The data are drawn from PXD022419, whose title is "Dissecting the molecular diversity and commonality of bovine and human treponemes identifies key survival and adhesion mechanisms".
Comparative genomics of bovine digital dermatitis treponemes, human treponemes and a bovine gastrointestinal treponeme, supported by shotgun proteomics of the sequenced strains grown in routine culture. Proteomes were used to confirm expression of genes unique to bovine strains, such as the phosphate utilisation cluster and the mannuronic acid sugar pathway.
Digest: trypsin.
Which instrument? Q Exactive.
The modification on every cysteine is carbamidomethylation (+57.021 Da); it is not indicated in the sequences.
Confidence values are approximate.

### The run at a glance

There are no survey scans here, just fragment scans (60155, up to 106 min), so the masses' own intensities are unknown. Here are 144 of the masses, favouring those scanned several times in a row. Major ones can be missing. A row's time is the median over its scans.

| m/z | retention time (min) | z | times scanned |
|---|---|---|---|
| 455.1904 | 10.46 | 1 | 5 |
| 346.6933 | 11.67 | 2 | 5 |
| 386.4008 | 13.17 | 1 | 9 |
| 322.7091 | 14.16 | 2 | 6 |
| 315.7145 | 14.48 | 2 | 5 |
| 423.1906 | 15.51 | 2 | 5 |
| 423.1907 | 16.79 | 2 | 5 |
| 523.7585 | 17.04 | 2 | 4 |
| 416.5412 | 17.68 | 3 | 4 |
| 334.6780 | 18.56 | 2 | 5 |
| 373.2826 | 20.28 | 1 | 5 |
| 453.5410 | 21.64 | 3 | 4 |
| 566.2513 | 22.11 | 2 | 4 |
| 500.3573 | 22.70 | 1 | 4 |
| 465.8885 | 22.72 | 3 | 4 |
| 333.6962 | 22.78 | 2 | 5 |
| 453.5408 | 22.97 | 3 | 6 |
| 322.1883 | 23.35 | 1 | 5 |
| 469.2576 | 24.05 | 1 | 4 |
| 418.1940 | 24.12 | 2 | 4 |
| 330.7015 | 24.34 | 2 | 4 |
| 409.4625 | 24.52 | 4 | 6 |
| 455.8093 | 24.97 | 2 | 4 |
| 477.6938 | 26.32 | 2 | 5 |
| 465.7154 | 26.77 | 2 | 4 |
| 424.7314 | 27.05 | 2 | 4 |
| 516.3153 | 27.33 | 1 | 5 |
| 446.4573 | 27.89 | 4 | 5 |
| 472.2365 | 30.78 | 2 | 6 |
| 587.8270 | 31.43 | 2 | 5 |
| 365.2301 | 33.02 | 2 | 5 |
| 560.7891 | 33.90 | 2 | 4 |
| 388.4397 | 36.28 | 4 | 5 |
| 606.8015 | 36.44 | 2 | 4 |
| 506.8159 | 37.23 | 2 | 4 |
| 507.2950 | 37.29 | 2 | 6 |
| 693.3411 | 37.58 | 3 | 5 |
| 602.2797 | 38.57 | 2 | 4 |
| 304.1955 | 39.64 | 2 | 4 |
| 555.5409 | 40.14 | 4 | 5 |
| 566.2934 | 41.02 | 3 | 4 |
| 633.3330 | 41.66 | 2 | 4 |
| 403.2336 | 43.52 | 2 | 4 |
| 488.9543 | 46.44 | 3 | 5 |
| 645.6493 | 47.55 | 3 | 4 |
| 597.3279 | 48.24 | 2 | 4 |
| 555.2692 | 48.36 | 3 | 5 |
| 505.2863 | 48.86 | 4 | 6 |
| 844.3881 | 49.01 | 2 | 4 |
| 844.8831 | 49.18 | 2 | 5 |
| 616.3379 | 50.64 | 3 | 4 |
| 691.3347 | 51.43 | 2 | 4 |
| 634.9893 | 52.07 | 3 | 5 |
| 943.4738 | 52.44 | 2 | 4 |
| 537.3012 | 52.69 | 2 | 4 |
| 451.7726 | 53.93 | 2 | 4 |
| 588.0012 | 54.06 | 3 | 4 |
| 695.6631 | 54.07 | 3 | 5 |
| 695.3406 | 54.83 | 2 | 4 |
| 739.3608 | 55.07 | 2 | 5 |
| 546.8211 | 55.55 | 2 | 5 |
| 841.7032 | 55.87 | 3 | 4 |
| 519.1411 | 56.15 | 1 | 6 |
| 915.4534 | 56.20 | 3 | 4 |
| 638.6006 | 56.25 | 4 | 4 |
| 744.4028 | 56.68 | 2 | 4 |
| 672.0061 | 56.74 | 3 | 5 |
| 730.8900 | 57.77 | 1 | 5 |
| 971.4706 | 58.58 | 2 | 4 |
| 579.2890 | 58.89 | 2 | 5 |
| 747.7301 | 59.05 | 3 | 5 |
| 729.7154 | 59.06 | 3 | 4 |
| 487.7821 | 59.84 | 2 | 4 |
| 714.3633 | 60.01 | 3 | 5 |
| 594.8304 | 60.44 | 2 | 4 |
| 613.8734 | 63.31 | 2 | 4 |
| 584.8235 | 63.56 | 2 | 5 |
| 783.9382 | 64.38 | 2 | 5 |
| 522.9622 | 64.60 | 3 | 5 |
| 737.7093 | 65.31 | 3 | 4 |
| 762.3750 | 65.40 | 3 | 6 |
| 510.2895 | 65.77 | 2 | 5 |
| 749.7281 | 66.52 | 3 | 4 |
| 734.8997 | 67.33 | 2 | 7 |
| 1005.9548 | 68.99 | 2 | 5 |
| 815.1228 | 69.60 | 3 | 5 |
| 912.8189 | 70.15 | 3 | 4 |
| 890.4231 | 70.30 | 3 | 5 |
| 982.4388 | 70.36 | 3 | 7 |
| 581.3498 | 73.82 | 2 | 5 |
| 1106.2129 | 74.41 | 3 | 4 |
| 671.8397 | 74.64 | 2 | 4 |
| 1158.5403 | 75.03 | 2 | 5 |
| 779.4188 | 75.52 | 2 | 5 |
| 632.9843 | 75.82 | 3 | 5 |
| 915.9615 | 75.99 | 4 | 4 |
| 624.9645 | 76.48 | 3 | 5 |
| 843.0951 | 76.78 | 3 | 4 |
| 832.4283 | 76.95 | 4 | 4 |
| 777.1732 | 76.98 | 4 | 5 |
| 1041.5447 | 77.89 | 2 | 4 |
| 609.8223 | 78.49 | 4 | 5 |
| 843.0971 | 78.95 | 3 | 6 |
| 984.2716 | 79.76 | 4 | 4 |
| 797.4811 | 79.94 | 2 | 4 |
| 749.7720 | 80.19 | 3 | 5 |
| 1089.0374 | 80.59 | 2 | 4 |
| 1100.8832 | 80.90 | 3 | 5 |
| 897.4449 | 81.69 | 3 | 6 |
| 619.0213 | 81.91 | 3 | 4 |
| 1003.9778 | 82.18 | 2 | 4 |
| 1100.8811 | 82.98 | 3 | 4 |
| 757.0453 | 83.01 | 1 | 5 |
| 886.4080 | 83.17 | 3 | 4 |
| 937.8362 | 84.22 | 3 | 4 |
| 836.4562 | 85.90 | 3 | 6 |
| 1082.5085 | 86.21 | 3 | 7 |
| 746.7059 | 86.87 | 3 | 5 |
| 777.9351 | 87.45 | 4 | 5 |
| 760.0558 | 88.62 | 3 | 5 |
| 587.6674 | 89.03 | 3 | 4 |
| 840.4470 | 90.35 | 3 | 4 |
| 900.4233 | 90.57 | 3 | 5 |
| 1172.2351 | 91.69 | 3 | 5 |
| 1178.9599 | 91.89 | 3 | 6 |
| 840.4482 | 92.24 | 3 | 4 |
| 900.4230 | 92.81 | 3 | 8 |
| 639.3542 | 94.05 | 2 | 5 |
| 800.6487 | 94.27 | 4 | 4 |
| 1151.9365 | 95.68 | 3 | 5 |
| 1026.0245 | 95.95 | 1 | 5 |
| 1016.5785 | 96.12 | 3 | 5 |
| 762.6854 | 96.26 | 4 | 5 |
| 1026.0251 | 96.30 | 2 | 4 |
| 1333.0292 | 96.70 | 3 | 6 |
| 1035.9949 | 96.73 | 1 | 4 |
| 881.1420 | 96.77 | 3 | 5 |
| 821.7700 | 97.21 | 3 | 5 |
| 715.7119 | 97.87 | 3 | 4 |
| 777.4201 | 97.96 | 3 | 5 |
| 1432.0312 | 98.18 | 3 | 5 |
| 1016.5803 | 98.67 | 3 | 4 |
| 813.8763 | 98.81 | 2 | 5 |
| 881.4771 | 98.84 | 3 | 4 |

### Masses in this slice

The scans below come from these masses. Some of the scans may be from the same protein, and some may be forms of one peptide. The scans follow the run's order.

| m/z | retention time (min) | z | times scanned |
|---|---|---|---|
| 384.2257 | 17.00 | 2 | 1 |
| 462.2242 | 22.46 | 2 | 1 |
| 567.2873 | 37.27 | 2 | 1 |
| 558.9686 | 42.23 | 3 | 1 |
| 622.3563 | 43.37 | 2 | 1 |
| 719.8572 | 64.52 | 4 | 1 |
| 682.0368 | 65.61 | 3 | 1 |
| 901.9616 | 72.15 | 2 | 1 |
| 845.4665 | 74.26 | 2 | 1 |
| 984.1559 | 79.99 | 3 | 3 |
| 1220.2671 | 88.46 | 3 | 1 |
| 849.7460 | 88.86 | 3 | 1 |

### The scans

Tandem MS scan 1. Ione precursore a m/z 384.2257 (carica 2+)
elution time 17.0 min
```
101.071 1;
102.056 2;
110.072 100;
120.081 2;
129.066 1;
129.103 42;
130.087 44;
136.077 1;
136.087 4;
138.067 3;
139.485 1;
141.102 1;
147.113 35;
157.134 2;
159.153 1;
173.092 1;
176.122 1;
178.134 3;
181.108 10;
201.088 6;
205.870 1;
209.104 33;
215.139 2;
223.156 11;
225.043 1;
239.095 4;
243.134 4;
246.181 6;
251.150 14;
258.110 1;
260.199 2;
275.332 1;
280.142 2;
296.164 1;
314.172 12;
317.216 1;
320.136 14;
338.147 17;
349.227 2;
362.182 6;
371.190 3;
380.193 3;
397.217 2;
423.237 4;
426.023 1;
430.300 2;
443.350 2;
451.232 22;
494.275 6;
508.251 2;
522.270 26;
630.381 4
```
Marked peaks: y1 +K (147.113), y2 +V (246.181), y3 +A (317.216), y4 +L (430.300), y6 +AE (630.381), b2 +HA (209.104), b3 +E (338.147), b4 +L (451.232), b5 +A (522.270), y1-H2O (129.103), y1-NH3 (130.087), b3-H2O (320.136), a2 (181.108), a4 (423.237), a5 (494.275), AE-CO internal (173.092), AE internal (201.088), EL-CO internal (215.139), EL internal (243.134), AEL-H2O internal (296.164), AEL internal (314.172), immonium E (102.056), immonium H (110.072)
Best candidate: HAELAVK
Probability: 0.99
From: Alpha-1,4 glucan phosphorylase (glgP, A0A0B7H314, Treponema phagedenis)

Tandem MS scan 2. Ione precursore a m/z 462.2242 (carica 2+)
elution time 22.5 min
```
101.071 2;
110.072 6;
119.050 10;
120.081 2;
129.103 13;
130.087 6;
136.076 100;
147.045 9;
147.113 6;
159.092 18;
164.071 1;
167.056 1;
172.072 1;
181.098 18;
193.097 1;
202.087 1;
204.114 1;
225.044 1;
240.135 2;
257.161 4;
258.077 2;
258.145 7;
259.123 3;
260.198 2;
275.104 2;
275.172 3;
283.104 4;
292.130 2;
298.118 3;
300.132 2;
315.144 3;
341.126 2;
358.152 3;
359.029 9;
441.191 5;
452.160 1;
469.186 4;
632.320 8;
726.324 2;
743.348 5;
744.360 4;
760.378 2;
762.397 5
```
Marked peaks: y1 +K (147.113), y2 +Q (275.172), y5 +GNW (632.320), y6 +Q (760.378), b2 +YQ (292.130), y1-H2O (129.103), y1-NH3 (130.087), y2-H2O (257.161), y2-NH3 (258.145), y6-NH3 (743.348), b2-NH3 (275.104), GN internal (172.072), QGN internal (300.132), WQ internal (315.144), GNW internal (358.152), immonium Q (101.071), immonium Y (136.076), immonium W (159.092)
Best candidate: YQGNWQK
Probability: 0.99
From: Alpha-1,4 glucan phosphorylase (glgP, A0A0B7H314, Treponema phagedenis)

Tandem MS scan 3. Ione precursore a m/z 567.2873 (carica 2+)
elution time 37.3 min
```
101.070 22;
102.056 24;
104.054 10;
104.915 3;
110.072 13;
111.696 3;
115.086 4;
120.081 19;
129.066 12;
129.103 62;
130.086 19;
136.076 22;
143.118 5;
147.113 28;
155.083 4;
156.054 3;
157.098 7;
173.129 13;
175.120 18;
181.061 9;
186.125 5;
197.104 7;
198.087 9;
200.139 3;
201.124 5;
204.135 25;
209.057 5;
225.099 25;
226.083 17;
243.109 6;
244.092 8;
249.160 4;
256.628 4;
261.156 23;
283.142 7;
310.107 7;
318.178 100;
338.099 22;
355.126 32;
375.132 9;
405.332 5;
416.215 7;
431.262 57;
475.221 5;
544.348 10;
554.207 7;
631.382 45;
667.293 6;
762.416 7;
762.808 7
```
Marked peaks: y1 +K (147.113), y2 +G (204.135), y3 +G (261.156), y4 +G (318.178), y5 +I (431.262), y6 +I (544.348), y7 +S (631.382), y8 +M (762.416), b2 +QN (243.109), y1-H2O (129.103), y1-NH3 (130.086), y2-H2O (186.125), b2-H2O (225.099), b2-NH3 (226.083), b3-NH3 (355.126), a1 (101.070), SI-CO internal (173.129), SI internal (201.124), NE internal (244.092), NEM internal (375.132), immonium E (102.056), immonium M (104.054)
Best candidate: QNEMSIIGGGK
Probability: 0.99
From: Alpha-1,4 glucan phosphorylase (glgP, A0A0B7H314, Treponema phagedenis)

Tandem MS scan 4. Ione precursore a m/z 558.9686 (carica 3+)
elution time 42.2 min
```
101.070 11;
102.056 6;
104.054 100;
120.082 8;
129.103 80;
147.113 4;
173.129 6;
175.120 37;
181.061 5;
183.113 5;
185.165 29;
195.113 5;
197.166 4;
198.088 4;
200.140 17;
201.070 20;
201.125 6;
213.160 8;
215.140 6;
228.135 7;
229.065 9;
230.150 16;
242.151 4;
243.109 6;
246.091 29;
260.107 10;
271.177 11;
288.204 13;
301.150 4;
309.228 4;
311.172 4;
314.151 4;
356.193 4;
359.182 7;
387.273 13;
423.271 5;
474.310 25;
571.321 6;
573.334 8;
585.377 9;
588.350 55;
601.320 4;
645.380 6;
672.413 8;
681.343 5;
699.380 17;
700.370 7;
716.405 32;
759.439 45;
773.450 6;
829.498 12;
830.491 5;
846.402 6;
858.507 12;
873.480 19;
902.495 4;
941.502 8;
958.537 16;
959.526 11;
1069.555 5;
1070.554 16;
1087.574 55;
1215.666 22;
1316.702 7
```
Marked peaks: y1 +R (175.120), y2 +I (288.204), y3 +V (387.273), y4 +S (474.310), y5 +N (588.350), y6 +Q (716.405), y7 +L (829.498), y8 +E (958.537), y9 +E (1087.574), y10 +K (1215.666), y11 +T (1316.702), b2 +MN (246.091), b6^2 (359.182), b7 +E (846.402), y2-NH3 (271.177), y5-NH3 (571.321), y6-NH3 (699.380), y8-NH3 (941.502), y9-NH3 (1070.554), b2-NH3 (229.065), b9-H2O (1069.555), VI-CO internal (185.165), NL-CO internal (200.140), VI internal (213.160), LT internal (215.140), NL internal (228.135), TK internal (230.150), LQ internal (242.151), QN internal (243.109), NSV internal (301.150), LQN internal (356.193), immonium Q (101.070), immonium E (102.056), immonium M (104.054)
Best candidate: MNLTKEELQNSVIR
Probability: 0.99
From: Alpha-1,4 glucan phosphorylase (glgP, A0A0B7H314, Treponema phagedenis)

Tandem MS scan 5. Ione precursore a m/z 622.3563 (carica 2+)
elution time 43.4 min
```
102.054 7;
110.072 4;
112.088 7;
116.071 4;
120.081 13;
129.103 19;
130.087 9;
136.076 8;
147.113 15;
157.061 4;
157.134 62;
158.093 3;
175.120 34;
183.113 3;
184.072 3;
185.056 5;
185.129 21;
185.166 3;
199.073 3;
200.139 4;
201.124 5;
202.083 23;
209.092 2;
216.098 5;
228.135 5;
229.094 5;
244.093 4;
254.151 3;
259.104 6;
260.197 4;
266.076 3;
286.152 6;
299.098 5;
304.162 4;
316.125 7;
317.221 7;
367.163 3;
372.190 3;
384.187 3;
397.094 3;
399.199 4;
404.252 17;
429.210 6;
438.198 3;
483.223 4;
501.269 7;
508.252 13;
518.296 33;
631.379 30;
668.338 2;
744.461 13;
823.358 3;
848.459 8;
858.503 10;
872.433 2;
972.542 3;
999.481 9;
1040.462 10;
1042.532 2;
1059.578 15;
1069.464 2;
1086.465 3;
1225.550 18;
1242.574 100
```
Marked peaks: y1 +K (147.113), y2 +L (260.197), y3 +G (317.221), y4 +S (404.252), y5 +N (518.296), y6 +I (631.379), y7 +L (744.461), y8 +N (858.503), y9 +N (972.542), y10 +S (1059.578), b2 +AL (185.129), y1-H2O (129.103), y1-NH3 (130.087), y5-NH3 (501.269), b3-H2O (254.151), b5-NH3 (483.223), a2 (157.134), NSG internal (259.104), SNN internal (316.125), INSG internal (372.190), LSNN internal (429.210)
Best candidate: ALSNNLINSGLK
Probability: 0.99
From: Alpha-1,4 glucan phosphorylase (glgP, A0A0B7H314, Treponema phagedenis)

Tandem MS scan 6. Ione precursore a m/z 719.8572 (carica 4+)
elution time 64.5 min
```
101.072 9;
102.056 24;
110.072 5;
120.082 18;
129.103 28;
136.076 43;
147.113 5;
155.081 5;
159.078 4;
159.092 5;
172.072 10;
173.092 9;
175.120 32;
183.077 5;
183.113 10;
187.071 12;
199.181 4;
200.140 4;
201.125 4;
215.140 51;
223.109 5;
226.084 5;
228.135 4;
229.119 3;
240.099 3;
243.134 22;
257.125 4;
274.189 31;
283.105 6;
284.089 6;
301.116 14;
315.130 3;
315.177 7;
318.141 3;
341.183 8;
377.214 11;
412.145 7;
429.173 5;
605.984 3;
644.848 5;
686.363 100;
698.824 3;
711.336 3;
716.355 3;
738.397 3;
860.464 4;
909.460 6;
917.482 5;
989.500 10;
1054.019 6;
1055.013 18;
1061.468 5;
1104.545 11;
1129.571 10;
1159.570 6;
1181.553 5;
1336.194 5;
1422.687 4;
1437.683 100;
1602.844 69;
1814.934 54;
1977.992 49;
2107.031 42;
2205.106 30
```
Marked peaks: y1 +R (175.120), y2 +V (274.189), y5 +PWE (686.363), y8 +FRD (1104.545), y10^2 +LA (644.848), y12 +KW (1602.844), y14 +PD (1814.934), y15 +Y (1977.992), y15^2 (989.500), y16 +E (2107.031), y16^2 (1054.019), b2 +IE (243.134), a2 (215.140), GE-CO internal (159.078), NG internal (172.072), GE internal (187.071), QV-CO internal (200.140), VE-CO internal (201.125), QV internal (228.135), VE internal (229.119), ENG-H2O internal (283.105), ENG internal (301.116), GEQ internal (315.130), PDK internal (341.183), NGEQ internal (429.173), immonium Q (101.072), immonium E (102.056), immonium F (120.082), immonium Y (136.076), immonium W (159.092)
Best candidate: IENGEQVEYPDKWLAFRDPWEVR
Probability: 0.90
From: Alpha-1,4 glucan phosphorylase (glgP, A0A0B7H314, Treponema phagedenis)

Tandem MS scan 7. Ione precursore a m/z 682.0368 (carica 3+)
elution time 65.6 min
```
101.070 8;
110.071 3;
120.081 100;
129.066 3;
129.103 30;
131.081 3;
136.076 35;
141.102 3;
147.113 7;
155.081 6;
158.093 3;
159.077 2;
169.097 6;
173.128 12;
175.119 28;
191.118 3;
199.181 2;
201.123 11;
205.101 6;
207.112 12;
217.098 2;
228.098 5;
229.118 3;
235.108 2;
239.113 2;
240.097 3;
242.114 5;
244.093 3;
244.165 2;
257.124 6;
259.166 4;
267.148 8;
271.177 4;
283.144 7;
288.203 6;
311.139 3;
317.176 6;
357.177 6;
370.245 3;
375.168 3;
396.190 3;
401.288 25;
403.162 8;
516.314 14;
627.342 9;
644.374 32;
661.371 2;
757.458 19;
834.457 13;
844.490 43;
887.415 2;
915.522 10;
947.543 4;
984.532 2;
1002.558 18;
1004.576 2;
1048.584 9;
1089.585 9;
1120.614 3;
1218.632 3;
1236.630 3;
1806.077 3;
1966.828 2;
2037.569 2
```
Marked peaks: y1 +R (175.119), y2 +L (288.203), y3 +I (401.288), y4 +D (516.314), y5 +Q (644.374), y6 +L (757.458), y7 +S (844.490), y8 +A (915.522), y9 +S (1002.558), y10 +S (1089.585), b3 +LKQ (370.245), b5 +QY (661.371), y1-NH3 (158.093), y2-NH3 (271.177), y5-NH3 (627.342), SA-CO internal (131.081), SA internal (159.077), SL-CO internal (173.128), SL internal (201.123), FS-CO internal (207.112), FS-H2O internal (217.098), DI internal (229.118), FS internal (235.108), QD internal (244.093), QQ internal (257.124), YF-CO internal (283.144), YF internal (311.139), LQD internal (357.177), immonium Q (101.070), immonium F (120.081), immonium Y (136.076)
Best candidate: LKQQYFFSSASLQDILR
Probability: 0.99
From: Alpha-1,4 glucan phosphorylase (glgP, A0A0B7H314, Treponema phagedenis)

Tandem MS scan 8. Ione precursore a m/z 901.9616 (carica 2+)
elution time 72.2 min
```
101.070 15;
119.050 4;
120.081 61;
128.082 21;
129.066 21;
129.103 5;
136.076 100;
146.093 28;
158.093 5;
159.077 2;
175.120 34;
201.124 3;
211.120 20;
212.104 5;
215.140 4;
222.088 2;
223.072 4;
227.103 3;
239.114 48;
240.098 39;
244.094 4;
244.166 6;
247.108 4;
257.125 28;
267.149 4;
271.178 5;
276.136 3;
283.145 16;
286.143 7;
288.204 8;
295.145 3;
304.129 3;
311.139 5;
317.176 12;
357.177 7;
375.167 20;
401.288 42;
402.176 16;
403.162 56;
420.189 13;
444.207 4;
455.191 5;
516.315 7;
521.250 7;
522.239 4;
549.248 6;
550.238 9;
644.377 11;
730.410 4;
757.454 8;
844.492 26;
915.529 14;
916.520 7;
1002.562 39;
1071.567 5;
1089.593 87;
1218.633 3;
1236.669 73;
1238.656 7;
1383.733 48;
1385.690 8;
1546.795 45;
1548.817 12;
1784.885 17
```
Relative to scan 7, this peptide measures about 241.18 Da lighter. The peaks in common include that scan's y3, y4, y5, y6, y7, y8, y9 and y10. Shifted by that mass: that scan's b5 to 420.189 (b3 here).
Marked peaks: y1 +R (175.120), y2 +L (288.204), y3 +I (401.288), y4 +D (516.315), y5 +Q (644.377), y6 +L (757.454), y7 +S (844.492), y8 +A (915.529), y9 +S (1002.562), y10 +S (1089.593), y11 +F (1236.669), y12 +F (1383.733), y13 +Y (1546.795), b2 +QQ (257.125), b3 +Y (420.189), y1-NH3 (158.093), y2-NH3 (271.178), b2-H2O (239.114), b2-NH3 (240.098), b3-H2O (402.176), b3-NH3 (403.162), b4-H2O (549.248), a1 (101.070), SA internal (159.077), SL internal (201.124), QD internal (244.094), FF-CO internal (267.149), YF-CO internal (283.145), FF internal (295.145), YF internal (311.139), LQD internal (357.177), SLQD internal (444.207), immonium F (120.081), immonium Y (136.076)
Best candidate: QQYFFSSASLQDILR
Probability: 0.99
From: Alpha-1,4 glucan phosphorylase (glgP, A0A0B7H314, Treponema phagedenis)

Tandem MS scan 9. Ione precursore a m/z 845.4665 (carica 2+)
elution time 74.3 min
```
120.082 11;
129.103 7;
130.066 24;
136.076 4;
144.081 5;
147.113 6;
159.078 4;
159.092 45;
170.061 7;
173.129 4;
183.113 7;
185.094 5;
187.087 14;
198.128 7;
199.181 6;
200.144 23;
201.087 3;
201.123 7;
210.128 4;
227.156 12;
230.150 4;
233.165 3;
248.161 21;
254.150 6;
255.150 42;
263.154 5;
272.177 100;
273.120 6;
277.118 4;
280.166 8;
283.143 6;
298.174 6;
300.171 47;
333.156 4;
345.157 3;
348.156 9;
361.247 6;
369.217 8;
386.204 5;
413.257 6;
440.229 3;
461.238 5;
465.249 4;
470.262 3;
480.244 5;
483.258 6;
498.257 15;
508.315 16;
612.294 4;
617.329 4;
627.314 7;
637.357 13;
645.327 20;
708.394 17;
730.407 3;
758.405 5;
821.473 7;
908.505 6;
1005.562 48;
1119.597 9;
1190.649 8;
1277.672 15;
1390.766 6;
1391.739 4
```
Marked peaks: y1 +K (147.113), y2 +T (248.161), y3 +I (361.247), y4 +F (508.315), y5 +E (637.357), y6 +A (708.394), y7 +L (821.473), y8 +S (908.505), y9 +P (1005.562), y10 +N (1119.597), y11 +A (1190.649), y12 +S (1277.672), y13 +L (1390.766), b2 +WL (300.171), b3 +L (413.257), y1-H2O (129.103), y2-H2O (230.150), a2 (272.177), SA internal (159.078), LS-CO internal (173.129), LS-H2O internal (183.113), PS internal (185.094), AE internal (201.087), LS internal (201.123), SAN internal (273.120), EF internal (277.118), PSL-H2O internal (280.166), ANP internal (283.143), PSL internal (298.174), AEF internal (348.156), PSLA internal (369.217), LSAN internal (386.204), LAEF internal (461.238), PSLAE internal (498.257), PSLAEF internal (645.327), immonium F (120.082), immonium W (159.092)
Best candidate: WLLSANPSLAEFITK
Probability: 0.99
From: Alpha-1,4 glucan phosphorylase (glgP, A0A0B7H314, Treponema phagedenis)

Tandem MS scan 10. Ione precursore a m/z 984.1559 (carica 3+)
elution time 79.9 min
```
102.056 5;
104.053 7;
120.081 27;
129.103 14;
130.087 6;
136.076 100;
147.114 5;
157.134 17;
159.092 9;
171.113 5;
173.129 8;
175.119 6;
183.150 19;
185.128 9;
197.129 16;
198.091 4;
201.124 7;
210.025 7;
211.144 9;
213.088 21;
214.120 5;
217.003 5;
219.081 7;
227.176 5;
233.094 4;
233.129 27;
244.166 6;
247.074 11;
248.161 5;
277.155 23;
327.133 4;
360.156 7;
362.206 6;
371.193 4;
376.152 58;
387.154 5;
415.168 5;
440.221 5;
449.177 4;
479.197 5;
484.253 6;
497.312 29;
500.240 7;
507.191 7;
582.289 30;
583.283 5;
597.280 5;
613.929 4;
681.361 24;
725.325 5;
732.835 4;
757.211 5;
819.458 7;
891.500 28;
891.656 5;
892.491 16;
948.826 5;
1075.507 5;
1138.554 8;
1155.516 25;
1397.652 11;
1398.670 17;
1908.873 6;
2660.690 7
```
Marked peaks: y1 +K (147.114), y2 +T (248.161), y3 +N (362.206), y5 +GY (582.289), y6 +V (681.361), y8 +PI (891.500), b2 +LY (277.155), b3 +Y (440.221), b10 (1155.516), y1-H2O (129.103), y1-NH3 (130.087), LEGA internal (371.193), PYD internal (376.152), EGAE internal (387.154), PYDM internal (507.191), immonium E (102.056), immonium M (104.053), immonium Y (136.076)
Best candidate: LYYSLEGAEEIIATPYDMPIVGYNTK
Probability: 0.90
From: Alpha-1,4 glucan phosphorylase (glgP, A0A0B7H314, Treponema phagedenis)

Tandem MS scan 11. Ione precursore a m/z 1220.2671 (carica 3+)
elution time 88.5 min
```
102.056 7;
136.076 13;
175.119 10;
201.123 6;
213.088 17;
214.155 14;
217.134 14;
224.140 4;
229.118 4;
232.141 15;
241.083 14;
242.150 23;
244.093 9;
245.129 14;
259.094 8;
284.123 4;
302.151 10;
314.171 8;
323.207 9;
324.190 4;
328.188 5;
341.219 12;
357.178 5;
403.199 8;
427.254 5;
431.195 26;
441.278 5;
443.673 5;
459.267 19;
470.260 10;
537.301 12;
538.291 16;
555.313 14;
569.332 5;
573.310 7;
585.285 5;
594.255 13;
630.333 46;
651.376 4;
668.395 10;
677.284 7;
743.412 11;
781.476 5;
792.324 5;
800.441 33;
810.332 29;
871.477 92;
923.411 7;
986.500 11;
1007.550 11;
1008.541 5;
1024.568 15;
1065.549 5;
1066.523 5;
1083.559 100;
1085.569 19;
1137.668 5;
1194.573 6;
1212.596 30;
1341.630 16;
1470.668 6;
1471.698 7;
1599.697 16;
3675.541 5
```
Marked peaks: y1 +R (175.119), y2 +G (232.141), y5 +GGL (459.267), y6 +N (573.310), y7 +G (630.333), y8 +L (743.412), y9 +G (800.441), y10 +A (871.477), y11 +D (986.500), y12 +P (1083.559), y13 +E (1212.596), y14 +E (1341.630), y15 +E (1470.668), y16 +E (1599.697), b2 +QI (242.150), b3 +V (341.219), b5 +VD (555.313), b6 +L (668.395), b7 +L (781.476), b9 +NE (1024.568), b10 +L (1137.668), y12-H2O (1065.549), y12-NH3 (1066.523), y13-H2O (1194.573), b2-H2O (224.140), b3-H2O (323.207), b3-NH3 (324.190), b5-H2O (537.301), b5-NH3 (538.291), b6-NH3 (651.376), b9-NH3 (1007.550), a2 (214.155), DL-CO internal (201.123), PD internal (213.088), PF-CO internal (217.134), DL internal (229.118), EE-H2O internal (241.083), NE internal (244.093), PF internal (245.129), EE internal (259.094), PDA internal (284.123), PFG internal (302.151), VVD internal (314.171), VDL internal (328.188), LNE internal (357.178), IVVD internal (427.254), PFGE internal (431.195), LLNE internal (470.260), PFGEY internal (594.255), immonium E (102.056), immonium Y (136.076)
Best candidate: QIVVDLLNELPFGEYTDIEEEEPDAGLGNGGLGR
Probability: 0.99
From: Alpha-1,4 glucan phosphorylase (glgP, A0A0B7H314, Treponema phagedenis)

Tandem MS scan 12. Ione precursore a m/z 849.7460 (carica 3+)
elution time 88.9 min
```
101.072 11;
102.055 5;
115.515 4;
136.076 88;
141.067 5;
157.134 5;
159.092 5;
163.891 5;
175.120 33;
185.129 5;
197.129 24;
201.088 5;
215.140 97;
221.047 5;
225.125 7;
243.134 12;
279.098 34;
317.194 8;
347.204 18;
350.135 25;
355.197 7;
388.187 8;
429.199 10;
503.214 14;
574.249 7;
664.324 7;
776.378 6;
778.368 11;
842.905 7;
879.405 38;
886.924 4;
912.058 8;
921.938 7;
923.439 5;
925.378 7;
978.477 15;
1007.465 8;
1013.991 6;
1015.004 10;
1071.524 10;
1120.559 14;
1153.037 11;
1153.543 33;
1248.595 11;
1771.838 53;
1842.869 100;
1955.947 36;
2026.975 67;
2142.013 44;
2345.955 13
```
Marked peaks: y1 +R (175.120), y3 +AT (347.204), y5 +WM (664.324), y6 +N (778.368), y7 +T (879.405), y8 +Q (1007.465), y9 +L (1120.559), y10 +Q (1248.595), y14^2 (842.905), y15 +S (1771.838), y16 +A (1842.869), y16^2 (921.938), y17 +L (1955.947), y17^2 (978.477), y18 +A (2026.975), y18^2 (1013.991), y19 +D (2142.013), y19^2 (1071.524), y20^2 +Y (1153.037), b2 +EL (243.134), b7 (776.378), b2-H2O (225.125), b3-H2O (388.187), b4-H2O (503.214), b5-H2O (574.249), a1 (102.055), a2 (215.140), AL-CO internal (157.134), AL internal (185.129), YD internal (279.098), YDA internal (350.135), immonium Q (101.072), immonium Y (136.076), immonium W (159.092)
Best candidate: ELYDALASTIAEQLQTNWMATR plus a sodium ion in place of a proton (+21.982 Da), site not determined
Probability: 0.90
From: Alpha-1,4 glucan phosphorylase (glgP, A0A0B7H314, Treponema phagedenis)

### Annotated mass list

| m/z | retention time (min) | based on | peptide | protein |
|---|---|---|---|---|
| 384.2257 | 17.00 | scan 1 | HAELAVK | glgP |
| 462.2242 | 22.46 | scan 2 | YQGNWQK | glgP |
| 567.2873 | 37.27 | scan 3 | QNEMSIIGGGK | glgP |
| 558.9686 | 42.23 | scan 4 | MNLTKEELQNSVIR | glgP |
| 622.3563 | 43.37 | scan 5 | ALSNNLINSGLK | glgP |
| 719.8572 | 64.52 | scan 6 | IENGEQVEYPDKWLAFRDPWEVR | glgP |
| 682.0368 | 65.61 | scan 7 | LKQQYFFSSASLQDILR | glgP |
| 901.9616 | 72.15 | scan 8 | QQYFFSSASLQDILR | glgP |
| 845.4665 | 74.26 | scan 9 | WLLSANPSLAEFITK | glgP |
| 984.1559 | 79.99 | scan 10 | LYYSLEGAEEIIATPYDMPIVGYNTK | glgP |
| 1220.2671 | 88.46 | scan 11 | QIVVDLLNELPFGEYTDIEEEEPDAGLGNGGLGR | glgP |
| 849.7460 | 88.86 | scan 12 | ELYDALASTIAEQLQTNWMATR with a sodium ion in place of a proton (+21.982 Da) (unlocalised) | glgP |

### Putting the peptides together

- Scans 1, 2, 3, 4, 5, 6, 7, 8, 9, 10, 11 and 12: 12 peptides of Alpha-1,4 glucan phosphorylase (glgP, A0A0B7H314, Treponema phagedenis). These scans cover residues 1-14, 31-52, 75-120, 152-181, 198-223, 280-296, 398-415 and 468-482 of its 817 residues.